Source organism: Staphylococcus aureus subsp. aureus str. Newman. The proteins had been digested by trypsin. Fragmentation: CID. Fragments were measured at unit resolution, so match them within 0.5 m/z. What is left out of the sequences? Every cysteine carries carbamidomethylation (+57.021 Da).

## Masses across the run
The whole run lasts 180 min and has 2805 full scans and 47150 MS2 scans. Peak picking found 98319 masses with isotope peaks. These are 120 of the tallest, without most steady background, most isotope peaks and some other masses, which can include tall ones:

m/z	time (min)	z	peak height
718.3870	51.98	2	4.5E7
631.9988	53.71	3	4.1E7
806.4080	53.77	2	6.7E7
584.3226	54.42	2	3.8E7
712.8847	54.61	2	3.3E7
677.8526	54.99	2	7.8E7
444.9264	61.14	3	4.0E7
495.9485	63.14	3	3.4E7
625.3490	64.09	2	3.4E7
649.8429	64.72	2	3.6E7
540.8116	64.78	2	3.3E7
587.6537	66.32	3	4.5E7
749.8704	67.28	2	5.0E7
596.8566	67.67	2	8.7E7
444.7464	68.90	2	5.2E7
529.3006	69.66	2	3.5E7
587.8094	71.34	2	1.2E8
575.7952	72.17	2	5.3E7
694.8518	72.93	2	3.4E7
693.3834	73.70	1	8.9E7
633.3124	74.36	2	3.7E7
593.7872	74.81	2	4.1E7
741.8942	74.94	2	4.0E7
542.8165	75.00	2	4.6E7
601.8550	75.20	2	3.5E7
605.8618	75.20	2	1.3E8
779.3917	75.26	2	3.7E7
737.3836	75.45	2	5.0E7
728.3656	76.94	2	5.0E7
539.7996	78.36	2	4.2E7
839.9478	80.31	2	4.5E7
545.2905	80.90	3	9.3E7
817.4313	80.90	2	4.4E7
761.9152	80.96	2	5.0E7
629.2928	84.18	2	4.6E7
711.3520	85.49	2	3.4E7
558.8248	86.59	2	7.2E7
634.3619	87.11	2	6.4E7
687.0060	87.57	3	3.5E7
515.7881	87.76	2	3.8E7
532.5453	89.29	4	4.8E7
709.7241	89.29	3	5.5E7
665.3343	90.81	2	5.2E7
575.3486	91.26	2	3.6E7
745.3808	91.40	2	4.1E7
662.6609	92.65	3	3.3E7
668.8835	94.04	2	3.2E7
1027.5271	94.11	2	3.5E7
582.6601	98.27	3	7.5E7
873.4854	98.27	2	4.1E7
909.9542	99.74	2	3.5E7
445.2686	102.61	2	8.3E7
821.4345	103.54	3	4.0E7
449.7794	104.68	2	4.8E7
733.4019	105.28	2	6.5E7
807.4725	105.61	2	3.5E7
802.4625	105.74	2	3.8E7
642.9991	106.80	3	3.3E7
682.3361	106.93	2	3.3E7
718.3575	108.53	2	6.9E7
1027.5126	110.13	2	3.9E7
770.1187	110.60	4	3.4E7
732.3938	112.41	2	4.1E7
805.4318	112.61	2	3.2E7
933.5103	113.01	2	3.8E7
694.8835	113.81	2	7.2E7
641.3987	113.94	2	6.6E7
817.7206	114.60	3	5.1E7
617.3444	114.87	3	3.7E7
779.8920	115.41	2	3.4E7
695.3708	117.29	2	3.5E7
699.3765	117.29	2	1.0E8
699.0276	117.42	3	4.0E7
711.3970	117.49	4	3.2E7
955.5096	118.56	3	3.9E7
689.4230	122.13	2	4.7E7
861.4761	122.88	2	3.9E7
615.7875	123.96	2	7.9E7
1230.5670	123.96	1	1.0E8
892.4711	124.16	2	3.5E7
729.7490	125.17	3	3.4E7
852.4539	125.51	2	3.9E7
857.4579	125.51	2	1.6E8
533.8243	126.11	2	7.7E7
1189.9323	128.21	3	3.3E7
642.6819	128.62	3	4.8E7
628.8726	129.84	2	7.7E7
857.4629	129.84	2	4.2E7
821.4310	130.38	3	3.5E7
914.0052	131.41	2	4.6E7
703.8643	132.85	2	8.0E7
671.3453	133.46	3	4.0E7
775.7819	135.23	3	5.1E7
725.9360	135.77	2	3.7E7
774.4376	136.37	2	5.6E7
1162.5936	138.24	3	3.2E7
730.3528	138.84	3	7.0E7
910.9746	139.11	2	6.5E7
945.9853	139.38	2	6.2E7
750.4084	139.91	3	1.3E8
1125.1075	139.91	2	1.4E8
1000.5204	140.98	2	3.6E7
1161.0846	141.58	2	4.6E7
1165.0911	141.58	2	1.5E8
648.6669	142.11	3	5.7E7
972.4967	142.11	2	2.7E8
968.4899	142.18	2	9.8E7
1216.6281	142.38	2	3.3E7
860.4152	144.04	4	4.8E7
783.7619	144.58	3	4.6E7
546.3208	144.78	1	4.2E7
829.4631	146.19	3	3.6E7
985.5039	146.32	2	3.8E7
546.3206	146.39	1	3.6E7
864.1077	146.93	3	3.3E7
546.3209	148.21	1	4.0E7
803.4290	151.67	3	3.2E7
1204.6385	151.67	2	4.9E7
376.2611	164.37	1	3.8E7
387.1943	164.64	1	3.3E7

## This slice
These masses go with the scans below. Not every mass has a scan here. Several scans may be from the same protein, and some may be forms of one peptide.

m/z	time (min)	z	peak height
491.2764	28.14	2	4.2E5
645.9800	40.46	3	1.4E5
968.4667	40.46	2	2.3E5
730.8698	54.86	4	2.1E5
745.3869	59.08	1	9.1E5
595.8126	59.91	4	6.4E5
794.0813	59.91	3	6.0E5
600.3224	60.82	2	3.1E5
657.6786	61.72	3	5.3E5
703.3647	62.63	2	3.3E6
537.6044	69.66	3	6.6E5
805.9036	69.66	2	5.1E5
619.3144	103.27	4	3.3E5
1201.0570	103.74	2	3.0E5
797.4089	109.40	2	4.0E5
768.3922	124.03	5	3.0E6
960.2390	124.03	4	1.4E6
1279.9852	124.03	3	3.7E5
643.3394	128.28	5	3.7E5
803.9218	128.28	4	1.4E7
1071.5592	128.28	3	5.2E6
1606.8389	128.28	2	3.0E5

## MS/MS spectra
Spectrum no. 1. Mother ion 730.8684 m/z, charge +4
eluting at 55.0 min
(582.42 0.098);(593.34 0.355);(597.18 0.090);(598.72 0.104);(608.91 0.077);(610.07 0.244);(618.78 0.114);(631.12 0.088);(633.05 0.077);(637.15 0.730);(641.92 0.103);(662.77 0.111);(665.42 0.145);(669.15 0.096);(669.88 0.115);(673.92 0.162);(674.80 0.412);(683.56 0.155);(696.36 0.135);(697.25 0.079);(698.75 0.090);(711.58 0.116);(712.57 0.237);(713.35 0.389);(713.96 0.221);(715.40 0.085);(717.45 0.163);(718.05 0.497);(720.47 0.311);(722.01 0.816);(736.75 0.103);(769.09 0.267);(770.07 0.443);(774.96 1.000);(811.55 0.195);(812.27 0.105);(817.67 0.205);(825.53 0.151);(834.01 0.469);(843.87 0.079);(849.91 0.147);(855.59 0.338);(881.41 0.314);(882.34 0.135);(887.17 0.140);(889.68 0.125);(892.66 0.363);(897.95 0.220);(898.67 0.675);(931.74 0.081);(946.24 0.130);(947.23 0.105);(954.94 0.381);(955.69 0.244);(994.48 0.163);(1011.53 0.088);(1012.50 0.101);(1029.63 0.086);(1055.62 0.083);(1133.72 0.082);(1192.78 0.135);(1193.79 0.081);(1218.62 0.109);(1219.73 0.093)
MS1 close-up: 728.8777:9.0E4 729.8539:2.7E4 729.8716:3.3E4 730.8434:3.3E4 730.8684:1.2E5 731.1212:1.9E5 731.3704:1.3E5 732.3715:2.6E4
Call: QVENQDGQINQQVDNAK[Label:13C(6)15N(2)]ENIK[Label:13C(6)15N(2)]NNQK[Label:13C(6)15N(2)], probability 0.99
Protein: Uncharacterized protein (NWMN_2332, A0A0H3KAC7)
Peak assignments: y16^3+ at 637.15, y17^3+ at 674.80, b6-H2O at 696.36, y12^2+ at 720.47, y13^2+ at 770.07, y20^3+ at 774.96, y14^2+ at 834.01, y22^3+ or b15^2+ at 855.59, b8-H2O at 881.41, b8-H2O iso1 at 882.34, y15^2+ at 897.95, y16^2+ at 954.94, b9-H2O at 994.48, y17^2+ at 1011.53, b9 at 1012.50

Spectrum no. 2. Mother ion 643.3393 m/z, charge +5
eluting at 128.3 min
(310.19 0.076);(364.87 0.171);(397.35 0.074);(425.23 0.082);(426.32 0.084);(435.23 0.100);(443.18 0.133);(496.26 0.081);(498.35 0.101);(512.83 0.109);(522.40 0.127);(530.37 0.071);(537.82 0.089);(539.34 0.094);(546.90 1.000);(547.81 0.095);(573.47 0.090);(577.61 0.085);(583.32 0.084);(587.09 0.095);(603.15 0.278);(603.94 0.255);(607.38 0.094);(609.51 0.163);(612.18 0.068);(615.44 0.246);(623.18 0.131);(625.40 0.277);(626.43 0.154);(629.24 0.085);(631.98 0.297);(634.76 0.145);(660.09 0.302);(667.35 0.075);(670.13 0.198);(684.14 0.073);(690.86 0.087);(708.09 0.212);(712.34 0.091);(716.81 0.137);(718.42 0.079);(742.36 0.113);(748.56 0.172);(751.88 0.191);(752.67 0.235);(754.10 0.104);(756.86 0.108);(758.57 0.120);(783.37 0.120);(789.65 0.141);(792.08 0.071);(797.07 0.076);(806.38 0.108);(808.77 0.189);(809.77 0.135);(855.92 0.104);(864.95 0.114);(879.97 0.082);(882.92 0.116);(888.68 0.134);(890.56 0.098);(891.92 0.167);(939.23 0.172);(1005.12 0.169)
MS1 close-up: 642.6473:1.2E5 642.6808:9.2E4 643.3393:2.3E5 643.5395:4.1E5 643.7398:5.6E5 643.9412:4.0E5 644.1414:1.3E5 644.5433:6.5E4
Call: VTVDVGIAEAK[Label:13C(6)15N(2)]PEDYDALLIPGGFSPDHLR[Label:13C(6)15N(4)], probability 0.90
Protein: Uncharacterized protein SAV1875 (SAV1875, P0A0K0)
Peak assignments: b4-H2O at 397.35, y3 at 435.23, b5-H2O at 496.26, b7-NH3 at 667.35, b16^2+ at 855.92

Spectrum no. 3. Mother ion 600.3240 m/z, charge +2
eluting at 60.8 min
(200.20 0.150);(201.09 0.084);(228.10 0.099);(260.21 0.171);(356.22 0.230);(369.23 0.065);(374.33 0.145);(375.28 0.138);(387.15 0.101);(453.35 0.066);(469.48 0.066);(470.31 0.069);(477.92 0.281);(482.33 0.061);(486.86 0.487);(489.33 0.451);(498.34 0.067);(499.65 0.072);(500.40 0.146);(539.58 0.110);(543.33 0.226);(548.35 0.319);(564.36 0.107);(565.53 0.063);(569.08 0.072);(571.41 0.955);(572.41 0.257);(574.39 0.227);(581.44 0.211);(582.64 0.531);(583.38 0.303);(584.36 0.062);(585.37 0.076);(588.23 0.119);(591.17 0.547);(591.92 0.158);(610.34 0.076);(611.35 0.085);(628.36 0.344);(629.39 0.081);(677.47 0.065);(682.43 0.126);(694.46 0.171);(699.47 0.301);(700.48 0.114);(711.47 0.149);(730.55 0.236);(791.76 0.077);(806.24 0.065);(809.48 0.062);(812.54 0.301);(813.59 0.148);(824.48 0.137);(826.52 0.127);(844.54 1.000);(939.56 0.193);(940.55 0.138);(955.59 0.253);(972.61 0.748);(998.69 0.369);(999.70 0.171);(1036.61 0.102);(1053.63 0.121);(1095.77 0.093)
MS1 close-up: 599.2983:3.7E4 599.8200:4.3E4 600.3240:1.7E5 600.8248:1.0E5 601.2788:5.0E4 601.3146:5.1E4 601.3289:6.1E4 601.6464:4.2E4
Call: NLQNQIDNLK, probability 0.99
Protein: Uncharacterized protein (NWMN_2332, A0A0H3KAC7)
Peak assignments: a2 at 200.20, b2 at 228.10, y2 at 260.21, b3 at 356.22, y3 at 374.33, b4-NH3 at 453.35, b4 at 470.31, y8^2+ at 486.86, y4 at 489.33, y9^2+ at 543.33, y5-NH3 at 585.37, p-H2O^2+ at 591.17, b6-NH3 at 694.46, b6 at 711.47, y6 at 730.55, b7-NH3 at 809.48, b7 at 826.52, y7 at 844.54, b8 at 940.55, y8-NH3 at 955.59, y8 at 972.61, b9-NH3 at 1036.61, b9 at 1053.63

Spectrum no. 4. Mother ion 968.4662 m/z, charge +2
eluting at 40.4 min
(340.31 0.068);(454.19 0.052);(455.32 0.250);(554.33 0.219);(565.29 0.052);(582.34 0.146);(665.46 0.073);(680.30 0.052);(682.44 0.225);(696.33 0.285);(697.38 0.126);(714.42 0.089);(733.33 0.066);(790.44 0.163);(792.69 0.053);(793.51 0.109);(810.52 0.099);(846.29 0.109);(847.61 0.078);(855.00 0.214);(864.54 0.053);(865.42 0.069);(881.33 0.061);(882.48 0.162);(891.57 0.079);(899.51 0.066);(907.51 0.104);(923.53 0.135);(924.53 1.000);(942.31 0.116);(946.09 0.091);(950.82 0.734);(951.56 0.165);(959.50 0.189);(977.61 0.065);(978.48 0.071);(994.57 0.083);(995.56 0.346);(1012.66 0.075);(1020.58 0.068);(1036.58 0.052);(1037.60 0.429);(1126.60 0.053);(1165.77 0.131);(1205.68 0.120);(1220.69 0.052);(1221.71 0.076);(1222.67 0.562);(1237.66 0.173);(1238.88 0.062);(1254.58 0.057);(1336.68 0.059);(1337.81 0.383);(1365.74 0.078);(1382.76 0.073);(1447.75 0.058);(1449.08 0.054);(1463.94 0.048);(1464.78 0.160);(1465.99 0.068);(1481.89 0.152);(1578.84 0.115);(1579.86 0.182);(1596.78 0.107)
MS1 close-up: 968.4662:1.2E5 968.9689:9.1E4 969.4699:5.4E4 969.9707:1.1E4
Call: QVENQDGQINQQVDNAK[Label:13C(6)15N(2)], probability 0.99
Protein: Uncharacterized protein (NWMN_2332, A0A0H3KAC7)
Peak assignments: b4-NH3 at 454.19, y4 at 455.32, y5 at 554.33, b5-NH3 at 582.34, y6-NH3 at 665.46, y6 at 682.44, b6-H2O at 696.33, b6 at 714.42, y14^2+ at 790.44, y7-NH3 at 793.51, y7 at 810.52, y15^2+ at 855.00, b8-H2O at 881.33, b8-NH3 at 882.48, b8 at 899.51, y8-NH3 at 907.51, y8 at 924.53, p-H2O^2+ at 959.50, b9-H2O at 994.57, b9-NH3 at 995.56, b9 at 1012.66, y9-NH3 at 1020.58, y9 at 1037.60, b10 at 1126.60, y10 at 1165.77, y11-NH3 at 1205.68, y11 at 1222.67, b11-NH3 at 1237.66, b11 at 1254.58, y12 at 1337.81, b12-NH3 at 1365.74, b12 at 1382.76, y13-H2O at 1447.75, b13-NH3 at 1464.78, b13 at 1481.89, b14-H2O at 1578.84, y14 at 1579.86, b14 at 1596.78

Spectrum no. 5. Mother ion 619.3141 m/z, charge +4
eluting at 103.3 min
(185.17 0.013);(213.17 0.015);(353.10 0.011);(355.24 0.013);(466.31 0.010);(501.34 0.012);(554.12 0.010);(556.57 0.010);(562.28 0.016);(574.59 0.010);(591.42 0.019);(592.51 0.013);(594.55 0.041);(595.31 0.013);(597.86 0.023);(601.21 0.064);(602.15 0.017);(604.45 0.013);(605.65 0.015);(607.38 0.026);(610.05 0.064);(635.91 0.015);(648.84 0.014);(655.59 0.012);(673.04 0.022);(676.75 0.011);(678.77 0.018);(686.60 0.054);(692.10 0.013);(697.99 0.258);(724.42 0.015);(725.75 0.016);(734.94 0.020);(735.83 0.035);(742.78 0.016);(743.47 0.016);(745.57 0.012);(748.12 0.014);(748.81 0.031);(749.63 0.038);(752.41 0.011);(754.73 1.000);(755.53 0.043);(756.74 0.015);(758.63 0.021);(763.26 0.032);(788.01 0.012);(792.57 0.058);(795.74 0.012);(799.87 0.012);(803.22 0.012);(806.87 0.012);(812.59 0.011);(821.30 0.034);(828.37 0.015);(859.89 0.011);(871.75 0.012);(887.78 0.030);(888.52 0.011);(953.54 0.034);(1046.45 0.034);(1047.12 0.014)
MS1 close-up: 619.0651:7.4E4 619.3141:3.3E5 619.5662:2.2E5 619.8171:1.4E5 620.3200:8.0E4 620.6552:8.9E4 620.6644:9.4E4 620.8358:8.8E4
Call: VIGIGEMGLDYHWDK[Label:13C(6)15N(2)]SPADVQK[Label:13C(6)15N(2)], probability 0.99
Protein: TatD related DNase (NWMN_0454, A0A0H3KEI4)
Peak assignments: y18^3+ at 697.99, y20^3+ at 754.73, y21^3+ at 792.57, y16^2+ at 953.54, y18^2+ at 1046.45

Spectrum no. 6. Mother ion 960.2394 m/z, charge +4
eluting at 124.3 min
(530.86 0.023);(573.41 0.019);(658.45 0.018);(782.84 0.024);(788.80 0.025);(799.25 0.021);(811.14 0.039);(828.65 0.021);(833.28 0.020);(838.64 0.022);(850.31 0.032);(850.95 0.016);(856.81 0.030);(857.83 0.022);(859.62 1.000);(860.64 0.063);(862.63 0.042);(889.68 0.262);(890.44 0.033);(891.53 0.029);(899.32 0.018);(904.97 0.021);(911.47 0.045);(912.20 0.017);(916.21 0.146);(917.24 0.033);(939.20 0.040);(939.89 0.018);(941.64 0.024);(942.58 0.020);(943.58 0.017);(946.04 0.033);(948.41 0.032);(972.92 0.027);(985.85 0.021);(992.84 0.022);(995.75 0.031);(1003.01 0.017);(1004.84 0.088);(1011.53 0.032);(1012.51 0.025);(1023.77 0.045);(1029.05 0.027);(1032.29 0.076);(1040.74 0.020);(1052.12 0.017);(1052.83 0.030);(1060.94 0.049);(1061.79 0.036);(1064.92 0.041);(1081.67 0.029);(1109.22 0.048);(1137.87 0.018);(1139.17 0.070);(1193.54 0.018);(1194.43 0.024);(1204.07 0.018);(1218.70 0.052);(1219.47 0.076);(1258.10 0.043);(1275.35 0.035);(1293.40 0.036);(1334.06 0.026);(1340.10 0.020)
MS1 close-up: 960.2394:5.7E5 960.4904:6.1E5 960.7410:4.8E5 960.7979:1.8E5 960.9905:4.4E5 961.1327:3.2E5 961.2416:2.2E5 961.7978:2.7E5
Call: VTVDVGIAEAK[Label:13C(6)15N(2)]PEDYDALLIPGGFSPDHLR[Label:13C(6)15N(4)]GDTEGR[Label:13C(6)15N(4)], probability 0.90
Protein: Uncharacterized protein SAV1875 (SAV1875, P0A0K0)
Peak assignments: y16^2+ at 859.62, y17^2+ at 916.21, b19^2+ at 1004.84, y19^2+ at 1029.05

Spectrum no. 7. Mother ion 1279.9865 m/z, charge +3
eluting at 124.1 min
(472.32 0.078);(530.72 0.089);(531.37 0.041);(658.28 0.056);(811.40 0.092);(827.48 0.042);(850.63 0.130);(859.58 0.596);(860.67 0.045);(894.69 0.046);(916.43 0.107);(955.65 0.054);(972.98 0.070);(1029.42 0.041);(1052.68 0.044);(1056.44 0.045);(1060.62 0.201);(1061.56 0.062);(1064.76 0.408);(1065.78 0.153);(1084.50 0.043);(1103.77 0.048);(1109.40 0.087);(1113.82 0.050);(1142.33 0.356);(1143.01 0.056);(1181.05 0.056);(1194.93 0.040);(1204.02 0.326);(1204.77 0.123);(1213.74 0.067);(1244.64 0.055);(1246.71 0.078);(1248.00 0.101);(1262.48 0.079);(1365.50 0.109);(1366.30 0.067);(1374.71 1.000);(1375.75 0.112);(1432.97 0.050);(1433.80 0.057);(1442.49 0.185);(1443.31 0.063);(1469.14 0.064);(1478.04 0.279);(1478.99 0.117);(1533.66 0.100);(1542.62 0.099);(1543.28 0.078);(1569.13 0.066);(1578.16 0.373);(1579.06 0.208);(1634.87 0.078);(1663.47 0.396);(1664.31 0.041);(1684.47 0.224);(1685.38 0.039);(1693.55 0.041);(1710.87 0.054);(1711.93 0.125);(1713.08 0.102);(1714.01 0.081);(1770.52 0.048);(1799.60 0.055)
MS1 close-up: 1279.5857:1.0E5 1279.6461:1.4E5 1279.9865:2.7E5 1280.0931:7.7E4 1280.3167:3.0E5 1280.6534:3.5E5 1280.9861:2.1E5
Call: VTVDVGIAEAK[Label:13C(6)15N(2)]PEDYDALLIPGGFSPDHLR[Label:13C(6)15N(4)]GDTEGR[Label:13C(6)15N(4)], probability 0.90
Protein: Uncharacterized protein SAV1875 (SAV1875, P0A0K0)
Peak assignments: y4 at 472.32, y9^2+ at 530.72, y16^2+ at 859.58, y17^2+ or y25^3+ at 916.43, b10 at 955.65, y9 at 1060.62, y9 iso1 at 1061.56, y20^2+ at 1064.76, y32^3+ at 1142.33, y22^2+ at 1204.02, y25-H2O^2+ or y25-NH3^2+ at 1365.50, y26^2+ at 1442.49, y27^2+ at 1478.04, y28-H2O^2+ or y28-NH3^2+ at 1533.66, y28^2+ at 1542.62, y29^2+ at 1578.16, b16 at 1710.87

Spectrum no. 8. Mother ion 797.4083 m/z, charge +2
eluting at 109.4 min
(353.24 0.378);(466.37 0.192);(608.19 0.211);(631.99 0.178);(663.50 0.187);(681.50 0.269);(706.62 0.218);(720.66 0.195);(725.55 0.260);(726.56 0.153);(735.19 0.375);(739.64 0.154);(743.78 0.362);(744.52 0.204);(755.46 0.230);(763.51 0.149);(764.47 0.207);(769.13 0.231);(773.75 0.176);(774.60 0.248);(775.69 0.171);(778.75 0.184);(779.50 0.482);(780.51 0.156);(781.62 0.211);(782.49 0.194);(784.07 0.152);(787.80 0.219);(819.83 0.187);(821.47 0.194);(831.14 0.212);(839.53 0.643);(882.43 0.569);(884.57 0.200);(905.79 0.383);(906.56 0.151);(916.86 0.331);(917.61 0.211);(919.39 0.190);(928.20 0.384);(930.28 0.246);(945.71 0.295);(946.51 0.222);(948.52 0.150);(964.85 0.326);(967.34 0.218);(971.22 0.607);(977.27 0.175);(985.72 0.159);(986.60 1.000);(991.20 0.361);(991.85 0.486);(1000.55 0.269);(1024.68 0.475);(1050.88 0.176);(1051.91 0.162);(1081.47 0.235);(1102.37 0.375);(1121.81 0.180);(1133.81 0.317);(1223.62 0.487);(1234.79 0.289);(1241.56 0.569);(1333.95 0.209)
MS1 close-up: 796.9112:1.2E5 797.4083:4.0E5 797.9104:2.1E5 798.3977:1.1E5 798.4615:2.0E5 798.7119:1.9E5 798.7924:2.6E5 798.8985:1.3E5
Call: MEVTFFGTSAGLPTK[Label:13C(6)15N(2)], probability 0.99
Protein: Ribonuclease Z (rnz, A6QH51)
Peak assignments: y3 at 353.24, y4 at 466.37, y7-H2O at 663.50, y7 at 681.50, b6 at 755.46, y8-H2O at 764.47, y8 at 782.49, y9 at 839.53, y10 at 986.60, b9 at 1000.55, y11 at 1133.81, b12-H2O at 1223.62, y12 at 1234.79, b12 at 1241.56

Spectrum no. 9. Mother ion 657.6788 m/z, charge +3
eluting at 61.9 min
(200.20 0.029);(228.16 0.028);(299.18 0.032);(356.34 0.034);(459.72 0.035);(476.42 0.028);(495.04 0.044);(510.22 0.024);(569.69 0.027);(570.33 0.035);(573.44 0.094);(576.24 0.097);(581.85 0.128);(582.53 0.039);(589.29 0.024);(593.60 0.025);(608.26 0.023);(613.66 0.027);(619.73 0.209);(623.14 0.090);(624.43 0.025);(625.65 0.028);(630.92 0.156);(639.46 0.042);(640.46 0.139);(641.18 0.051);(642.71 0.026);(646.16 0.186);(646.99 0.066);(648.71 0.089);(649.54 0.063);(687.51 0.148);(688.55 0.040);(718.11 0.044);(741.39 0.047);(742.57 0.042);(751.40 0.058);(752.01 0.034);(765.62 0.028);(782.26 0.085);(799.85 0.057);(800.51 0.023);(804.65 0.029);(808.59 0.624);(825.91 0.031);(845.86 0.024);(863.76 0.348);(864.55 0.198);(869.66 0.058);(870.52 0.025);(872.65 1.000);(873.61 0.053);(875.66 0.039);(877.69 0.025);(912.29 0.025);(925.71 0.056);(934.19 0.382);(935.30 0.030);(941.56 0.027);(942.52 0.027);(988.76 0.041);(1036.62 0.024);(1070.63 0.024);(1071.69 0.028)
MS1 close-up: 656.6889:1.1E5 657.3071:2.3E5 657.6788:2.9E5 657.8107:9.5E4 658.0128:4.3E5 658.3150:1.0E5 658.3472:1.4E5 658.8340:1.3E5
Call: NLQNQIDNLK[Label:13C(6)15N(2)]QQEQNK[Label:13C(6)15N(2)], probability 0.99
Protein: Uncharacterized protein (NWMN_2332, A0A0H3KAC7)
Peak assignments: a2 at 200.20, b2 at 228.16, y9^2+ at 573.44, y15^3+ at 619.73, y10^2+ at 630.92, y11^2+ at 687.51, y12^2+ at 751.40, y6 at 782.26, y13^2+ at 808.59, y14^2+ at 872.65

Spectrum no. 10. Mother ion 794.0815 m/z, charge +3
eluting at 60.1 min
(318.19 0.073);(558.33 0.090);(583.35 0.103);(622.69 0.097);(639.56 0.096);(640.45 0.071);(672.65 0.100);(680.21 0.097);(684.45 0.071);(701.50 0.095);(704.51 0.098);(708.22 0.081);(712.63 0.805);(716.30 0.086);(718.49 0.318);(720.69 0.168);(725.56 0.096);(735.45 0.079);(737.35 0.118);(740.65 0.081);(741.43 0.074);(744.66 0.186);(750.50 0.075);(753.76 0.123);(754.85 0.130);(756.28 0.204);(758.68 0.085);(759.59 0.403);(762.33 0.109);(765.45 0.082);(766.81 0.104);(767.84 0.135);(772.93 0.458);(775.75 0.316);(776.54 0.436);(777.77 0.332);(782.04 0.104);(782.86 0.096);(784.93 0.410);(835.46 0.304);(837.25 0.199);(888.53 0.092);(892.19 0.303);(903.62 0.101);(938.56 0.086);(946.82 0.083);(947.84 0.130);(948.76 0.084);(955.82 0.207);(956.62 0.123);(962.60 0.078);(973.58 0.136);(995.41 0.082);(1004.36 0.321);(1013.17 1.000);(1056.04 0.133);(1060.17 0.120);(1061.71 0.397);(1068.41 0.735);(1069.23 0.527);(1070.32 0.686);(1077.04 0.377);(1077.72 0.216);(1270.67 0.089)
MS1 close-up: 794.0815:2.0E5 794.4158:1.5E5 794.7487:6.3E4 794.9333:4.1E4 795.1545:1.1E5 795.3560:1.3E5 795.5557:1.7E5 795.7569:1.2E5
Compared with scan 9, the neutral mass is about 409.21 Da heavier. Moved by the same mass, divided by the ion's charge: scan 9's y10^2+ to 835.46 (y14^2+ here), y11^2+ to 892.19 (y15^2+ here), y13^2+ to 1013.17 (y17^2+ here), y14^2+ to 1077.04 (y18^2+ here), y15^3+ to 756.28 (y19^3+ here).
Call: NLQNQIDNLK[Label:13C(6)15N(2)]QQEQNK[Label:13C(6)15N(2)]ADSK[Label:13C(6)15N(2)], probability 0.90
Protein: Uncharacterized protein (NWMN_2332, A0A0H3KAC7)
Peak assignments: y18^3+ at 718.49, y19^3+ at 756.28, y14^2+ at 835.46, y15^2+ at 892.19, y17^2+ at 1013.17, b18^2+ at 1070.32, y18^2+ at 1077.04

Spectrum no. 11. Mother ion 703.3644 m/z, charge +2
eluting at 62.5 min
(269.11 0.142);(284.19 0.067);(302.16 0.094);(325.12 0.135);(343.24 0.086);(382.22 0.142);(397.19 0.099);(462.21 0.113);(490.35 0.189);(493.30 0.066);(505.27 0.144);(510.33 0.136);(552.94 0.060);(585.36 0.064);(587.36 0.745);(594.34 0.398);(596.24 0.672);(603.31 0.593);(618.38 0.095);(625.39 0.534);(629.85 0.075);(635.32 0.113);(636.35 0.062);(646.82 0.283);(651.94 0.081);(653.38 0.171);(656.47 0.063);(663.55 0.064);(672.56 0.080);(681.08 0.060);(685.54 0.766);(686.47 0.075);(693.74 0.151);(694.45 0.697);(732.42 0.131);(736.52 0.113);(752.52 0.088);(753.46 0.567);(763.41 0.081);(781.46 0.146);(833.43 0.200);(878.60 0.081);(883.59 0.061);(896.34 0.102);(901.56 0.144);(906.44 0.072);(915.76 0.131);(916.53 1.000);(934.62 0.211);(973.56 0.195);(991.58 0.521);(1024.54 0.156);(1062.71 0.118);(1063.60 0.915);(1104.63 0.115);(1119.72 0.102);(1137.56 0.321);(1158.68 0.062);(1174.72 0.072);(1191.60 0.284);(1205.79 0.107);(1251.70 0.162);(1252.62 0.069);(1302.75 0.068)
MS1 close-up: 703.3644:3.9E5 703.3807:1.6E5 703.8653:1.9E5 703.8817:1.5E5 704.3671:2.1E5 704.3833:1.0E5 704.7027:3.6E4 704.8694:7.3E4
Call: LTQFYQDQINK[Label:13C(6)15N(2)], probability 0.99
Protein: Uncharacterized protein (NWMN_2332, A0A0H3KAC7)
Peak assignments: y2 at 269.11, b3 at 343.24, y3 at 382.22, b4 at 490.35, y4-NH3 at 493.30, y4 at 510.33, y9-H2O^2+ at 587.36, y9^2+ at 596.24, y5 at 625.39, b5-H2O at 635.32, y10^2+ at 646.82, b5 at 653.38, p-H2O^2+ at 694.45, y6-NH3 at 736.52, y6 at 753.46, b6-H2O at 763.41, b6 at 781.46, b7 at 896.34, y7 at 916.53, b8 at 1024.54, y8 at 1063.60, b9 at 1137.56, y9-NH3 at 1174.72, y9 at 1191.60, b10 at 1251.70, b10 iso1 at 1252.62

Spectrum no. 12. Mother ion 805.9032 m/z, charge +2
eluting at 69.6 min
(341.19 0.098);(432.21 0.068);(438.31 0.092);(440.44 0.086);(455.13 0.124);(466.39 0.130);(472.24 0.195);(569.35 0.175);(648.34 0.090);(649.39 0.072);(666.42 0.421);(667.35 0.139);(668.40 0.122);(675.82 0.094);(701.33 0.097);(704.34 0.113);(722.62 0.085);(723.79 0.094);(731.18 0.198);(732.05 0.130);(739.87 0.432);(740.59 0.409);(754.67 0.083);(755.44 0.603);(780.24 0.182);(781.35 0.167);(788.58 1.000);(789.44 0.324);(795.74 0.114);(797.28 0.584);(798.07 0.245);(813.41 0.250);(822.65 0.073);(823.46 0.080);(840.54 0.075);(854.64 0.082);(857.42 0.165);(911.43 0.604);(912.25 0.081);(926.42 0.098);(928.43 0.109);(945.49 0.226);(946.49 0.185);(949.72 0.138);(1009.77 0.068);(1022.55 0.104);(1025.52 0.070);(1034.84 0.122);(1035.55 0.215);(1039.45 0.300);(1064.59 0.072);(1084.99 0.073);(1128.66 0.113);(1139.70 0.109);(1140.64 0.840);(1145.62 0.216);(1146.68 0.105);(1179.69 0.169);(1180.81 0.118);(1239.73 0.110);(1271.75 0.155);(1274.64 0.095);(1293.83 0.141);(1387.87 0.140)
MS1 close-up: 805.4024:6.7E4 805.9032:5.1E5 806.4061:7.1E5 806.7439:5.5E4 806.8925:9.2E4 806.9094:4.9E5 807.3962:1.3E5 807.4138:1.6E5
Call: SK[Label:13C(6)15N(2)]LESLFK[Label:13C(6)15N(2)]DDNGGAN, probability 0.99
Protein: Uncharacterized protein (NWMN_2332, A0A0H3KAC7)
Peak assignments: y5 at 432.21, a4 at 438.31, b4 at 466.39, b6 at 666.42, b6 iso1 at 667.35, b14^2+ at 739.87, p-H2O^2+ at 797.28, b7 at 813.41, y9-NH3 at 928.43, y9 at 945.49, b8 at 949.72, b9 at 1064.59, y11 at 1145.62, y11 iso1 at 1146.68, b10 at 1179.69, b10 iso1 at 1180.81, y12 at 1274.64, b11 at 1293.83

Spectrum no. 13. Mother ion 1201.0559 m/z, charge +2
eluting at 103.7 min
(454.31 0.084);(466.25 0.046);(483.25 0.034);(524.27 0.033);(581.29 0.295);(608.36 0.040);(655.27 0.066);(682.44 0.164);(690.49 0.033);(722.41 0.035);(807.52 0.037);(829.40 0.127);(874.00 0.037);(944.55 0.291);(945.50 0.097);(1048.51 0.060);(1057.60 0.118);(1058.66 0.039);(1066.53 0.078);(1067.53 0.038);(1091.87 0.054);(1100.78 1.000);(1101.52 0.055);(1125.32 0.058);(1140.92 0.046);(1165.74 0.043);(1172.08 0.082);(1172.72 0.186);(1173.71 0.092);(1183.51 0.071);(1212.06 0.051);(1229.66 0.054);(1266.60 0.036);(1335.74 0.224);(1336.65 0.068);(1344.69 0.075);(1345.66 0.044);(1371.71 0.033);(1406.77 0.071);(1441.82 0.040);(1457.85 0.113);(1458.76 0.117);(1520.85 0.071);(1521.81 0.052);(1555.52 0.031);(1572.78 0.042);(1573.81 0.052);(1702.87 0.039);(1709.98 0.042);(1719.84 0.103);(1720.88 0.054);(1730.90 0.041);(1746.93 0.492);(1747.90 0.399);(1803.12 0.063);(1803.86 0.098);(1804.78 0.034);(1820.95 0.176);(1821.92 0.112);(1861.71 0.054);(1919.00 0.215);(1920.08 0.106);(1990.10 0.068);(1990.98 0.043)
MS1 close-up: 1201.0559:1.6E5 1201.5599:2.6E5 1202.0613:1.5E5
Call: SNPLAGDPENAYDIDFTPSNAGK[Label:13C(6)15N(2)], probability 0.99
Protein: Uncharacterized hydrolase in edin-B 3'region (Q8GAX4) (or a close relative)
Peak assignments: b5 at 483.25, y6 at 581.29, b7 at 655.27, y7 at 682.44, y8 at 829.40, y16^2+ at 874.00, y9 at 944.55, y9 iso1 at 945.50, b11-H2O at 1048.51, y10 at 1057.60, y10 iso1 at 1058.66, b11 at 1066.53, b11 iso1 at 1067.53, y21^2+ at 1100.78, y11 at 1172.72, y11 iso1 at 1173.71, b12 at 1229.66, y12 at 1335.74, y12 iso1 at 1336.65, b13 at 1344.69, b13 iso1 at 1345.66, y13 at 1406.77, b14 at 1457.85, b14 iso1 at 1458.76, y14 at 1520.85, y14 iso1 at 1521.81, b15 at 1572.78, b16-NH3 at 1702.87, b16 at 1719.84, b16 iso1 at 1720.88, y16 at 1746.93, y16 iso1 at 1747.90, b17-NH3 at 1803.86, b17-NH3 iso1 at 1804.78, b17 at 1820.95, b17 iso1 at 1821.92, y18 at 1919.00, y18 iso1 at 1920.08, y19 at 1990.10, y19 iso1 at 1990.98

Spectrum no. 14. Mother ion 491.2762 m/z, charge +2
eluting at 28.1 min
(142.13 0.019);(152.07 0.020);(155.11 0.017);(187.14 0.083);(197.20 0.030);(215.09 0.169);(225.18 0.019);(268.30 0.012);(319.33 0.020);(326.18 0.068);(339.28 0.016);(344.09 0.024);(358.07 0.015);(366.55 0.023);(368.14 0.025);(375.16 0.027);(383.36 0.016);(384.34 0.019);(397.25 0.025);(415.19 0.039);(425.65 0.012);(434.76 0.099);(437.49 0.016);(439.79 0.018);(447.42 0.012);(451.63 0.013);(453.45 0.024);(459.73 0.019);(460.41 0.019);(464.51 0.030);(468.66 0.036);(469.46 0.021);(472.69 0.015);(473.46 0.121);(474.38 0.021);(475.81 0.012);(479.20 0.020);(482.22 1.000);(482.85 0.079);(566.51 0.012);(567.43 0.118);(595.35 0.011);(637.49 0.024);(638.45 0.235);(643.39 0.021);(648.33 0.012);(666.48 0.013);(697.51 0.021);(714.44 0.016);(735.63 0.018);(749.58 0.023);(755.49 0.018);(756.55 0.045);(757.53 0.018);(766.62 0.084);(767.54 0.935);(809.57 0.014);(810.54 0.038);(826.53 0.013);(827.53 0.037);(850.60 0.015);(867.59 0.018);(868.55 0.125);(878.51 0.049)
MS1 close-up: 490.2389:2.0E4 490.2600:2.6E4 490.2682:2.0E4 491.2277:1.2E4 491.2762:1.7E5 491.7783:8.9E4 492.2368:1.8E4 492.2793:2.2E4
Call: LTEANNALK[Label:13C(6)15N(2)], probability 0.99
Protein: Uncharacterized protein (NWMN_2332, A0A0H3KAC7)
Peak assignments: a2 at 187.14, b2-H2O at 197.20, b2 at 215.09, b3-H2O at 326.18, b4-H2O at 397.25, b4 at 415.19, y8^2+ at 434.76, y4 at 453.45, p-H2O^2+ at 482.22, y5 at 567.43, y6 at 638.45, b6 at 643.39, b7-NH3 at 697.51, y7-H2O at 749.58, y7 at 767.54, b8-NH3 at 810.54, b8 at 827.53, y8 at 868.55

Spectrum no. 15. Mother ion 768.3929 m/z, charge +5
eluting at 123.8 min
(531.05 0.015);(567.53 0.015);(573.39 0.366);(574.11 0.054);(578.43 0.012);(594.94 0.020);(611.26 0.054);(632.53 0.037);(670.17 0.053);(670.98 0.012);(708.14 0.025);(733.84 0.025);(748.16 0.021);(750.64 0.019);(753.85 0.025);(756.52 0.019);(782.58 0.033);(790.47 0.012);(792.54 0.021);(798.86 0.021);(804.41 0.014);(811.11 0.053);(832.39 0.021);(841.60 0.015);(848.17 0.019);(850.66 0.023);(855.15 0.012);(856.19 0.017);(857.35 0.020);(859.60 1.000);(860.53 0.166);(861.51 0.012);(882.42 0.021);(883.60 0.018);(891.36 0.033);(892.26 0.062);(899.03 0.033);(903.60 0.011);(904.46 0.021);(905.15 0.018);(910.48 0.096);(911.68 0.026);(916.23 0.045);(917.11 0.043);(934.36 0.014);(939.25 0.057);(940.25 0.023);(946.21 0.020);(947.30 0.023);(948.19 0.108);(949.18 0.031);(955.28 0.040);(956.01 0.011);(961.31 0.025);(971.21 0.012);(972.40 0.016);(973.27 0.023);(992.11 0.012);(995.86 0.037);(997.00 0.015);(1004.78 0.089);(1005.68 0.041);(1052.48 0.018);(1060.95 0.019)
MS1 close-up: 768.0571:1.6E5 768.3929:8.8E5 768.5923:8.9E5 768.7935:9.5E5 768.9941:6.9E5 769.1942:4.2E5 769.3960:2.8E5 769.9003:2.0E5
Call: VTVDVGIAEAK[Label:13C(6)15N(2)]PEDYDALLIPGGFSPDHLR[Label:13C(6)15N(4)]GDTEGR[Label:13C(6)15N(4)], probability 0.90
Protein: Uncharacterized protein SAV1875 (SAV1875, P0A0K0)
Peak assignments: y16^2+ at 859.60, y25-H2O^3+ at 910.48, b18^2+ at 948.19, b19^2+ at 1004.78

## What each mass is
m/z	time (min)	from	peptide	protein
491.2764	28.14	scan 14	LTEANNALK[Label:13C(6)15N(2)]	Uncharacterized protein (A0A0H3KAC7)
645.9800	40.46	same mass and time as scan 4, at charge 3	QVENQDGQINQQVDNAK[Label:13C(6)15N(2)]	Uncharacterized protein (A0A0H3KAC7)
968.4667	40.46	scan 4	QVENQDGQINQQVDNAK[Label:13C(6)15N(2)]	Uncharacterized protein (A0A0H3KAC7)
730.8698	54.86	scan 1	QVENQDGQINQQVDNAK[Label:13C(6)15N(2)]ENIK[Label:13C(6)15N(2)]NNQK[Label:13C(6)15N(2)]	Uncharacterized protein (A0A0H3KAC7)
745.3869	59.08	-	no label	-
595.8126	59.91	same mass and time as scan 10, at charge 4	NLQNQIDNLK[Label:13C(6)15N(2)]QQEQNK[Label:13C(6)15N(2)]ADSK[Label:13C(6)15N(2)]	Uncharacterized protein (A0A0H3KAC7)
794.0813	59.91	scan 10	NLQNQIDNLK[Label:13C(6)15N(2)]QQEQNK[Label:13C(6)15N(2)]ADSK[Label:13C(6)15N(2)]	Uncharacterized protein (A0A0H3KAC7)
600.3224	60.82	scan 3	NLQNQIDNLK	Uncharacterized protein (A0A0H3KAC7)
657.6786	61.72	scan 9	NLQNQIDNLK[Label:13C(6)15N(2)]QQEQNK[Label:13C(6)15N(2)]	Uncharacterized protein (A0A0H3KAC7)
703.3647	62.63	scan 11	LTQFYQDQINK[Label:13C(6)15N(2)]	Uncharacterized protein (A0A0H3KAC7)
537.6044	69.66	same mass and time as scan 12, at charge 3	SK[Label:13C(6)15N(2)]LESLFK[Label:13C(6)15N(2)]DDNGGAN	Uncharacterized protein (A0A0H3KAC7)
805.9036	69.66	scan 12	SK[Label:13C(6)15N(2)]LESLFK[Label:13C(6)15N(2)]DDNGGAN	Uncharacterized protein (A0A0H3KAC7)
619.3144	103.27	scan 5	VIGIGEMGLDYHWDK[Label:13C(6)15N(2)]SPADVQK[Label:13C(6)15N(2)]	TatD related DNase (A0A0H3KEI4)
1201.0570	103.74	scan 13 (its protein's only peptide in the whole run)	SNPLAGDPENAYDIDFTPSNAGK[Label:13C(6)15N(2)]	Uncharacterized hydrolase in edin-B 3'region (Q8GAX4) (or a close relative) (rests on one peptide)
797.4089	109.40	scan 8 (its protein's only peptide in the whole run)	MEVTFFGTSAGLPTK[Label:13C(6)15N(2)]	rnz (rests on one peptide)
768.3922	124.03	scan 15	VTVDVGIAEAK[Label:13C(6)15N(2)]PEDYDALLIPGGFSPDHLR[Label:13C(6)15N(4)]GDTEGR[Label:13C(6)15N(4)]	SAV1875
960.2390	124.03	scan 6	VTVDVGIAEAK[Label:13C(6)15N(2)]PEDYDALLIPGGFSPDHLR[Label:13C(6)15N(4)]GDTEGR[Label:13C(6)15N(4)]	SAV1875
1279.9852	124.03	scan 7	VTVDVGIAEAK[Label:13C(6)15N(2)]PEDYDALLIPGGFSPDHLR[Label:13C(6)15N(4)]GDTEGR[Label:13C(6)15N(4)]	SAV1875
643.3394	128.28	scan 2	VTVDVGIAEAK[Label:13C(6)15N(2)]PEDYDALLIPGGFSPDHLR[Label:13C(6)15N(4)]	SAV1875
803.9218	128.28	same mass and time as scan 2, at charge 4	VTVDVGIAEAK[Label:13C(6)15N(2)]PEDYDALLIPGGFSPDHLR[Label:13C(6)15N(4)]	SAV1875
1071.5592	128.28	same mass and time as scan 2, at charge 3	VTVDVGIAEAK[Label:13C(6)15N(2)]PEDYDALLIPGGFSPDHLR[Label:13C(6)15N(4)]	SAV1875
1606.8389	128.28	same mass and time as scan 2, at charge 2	VTVDVGIAEAK[Label:13C(6)15N(2)]PEDYDALLIPGGFSPDHLR[Label:13C(6)15N(4)]	SAV1875

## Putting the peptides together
- Scans 1, 3, 4, 9, 10, 11, 12 and 14: 8 peptides of Uncharacterized protein (NWMN_2332, A0A0H3KAC7). These scans cover residues 111-135, 142-181 and 205-219 of its 219 residues.
- Scans 2, 6, 7 and 15: 2 peptides of Uncharacterized protein SAV1875 (SAV1875, P0A0K0). These scans cover residues 51-86 of its 171 residues.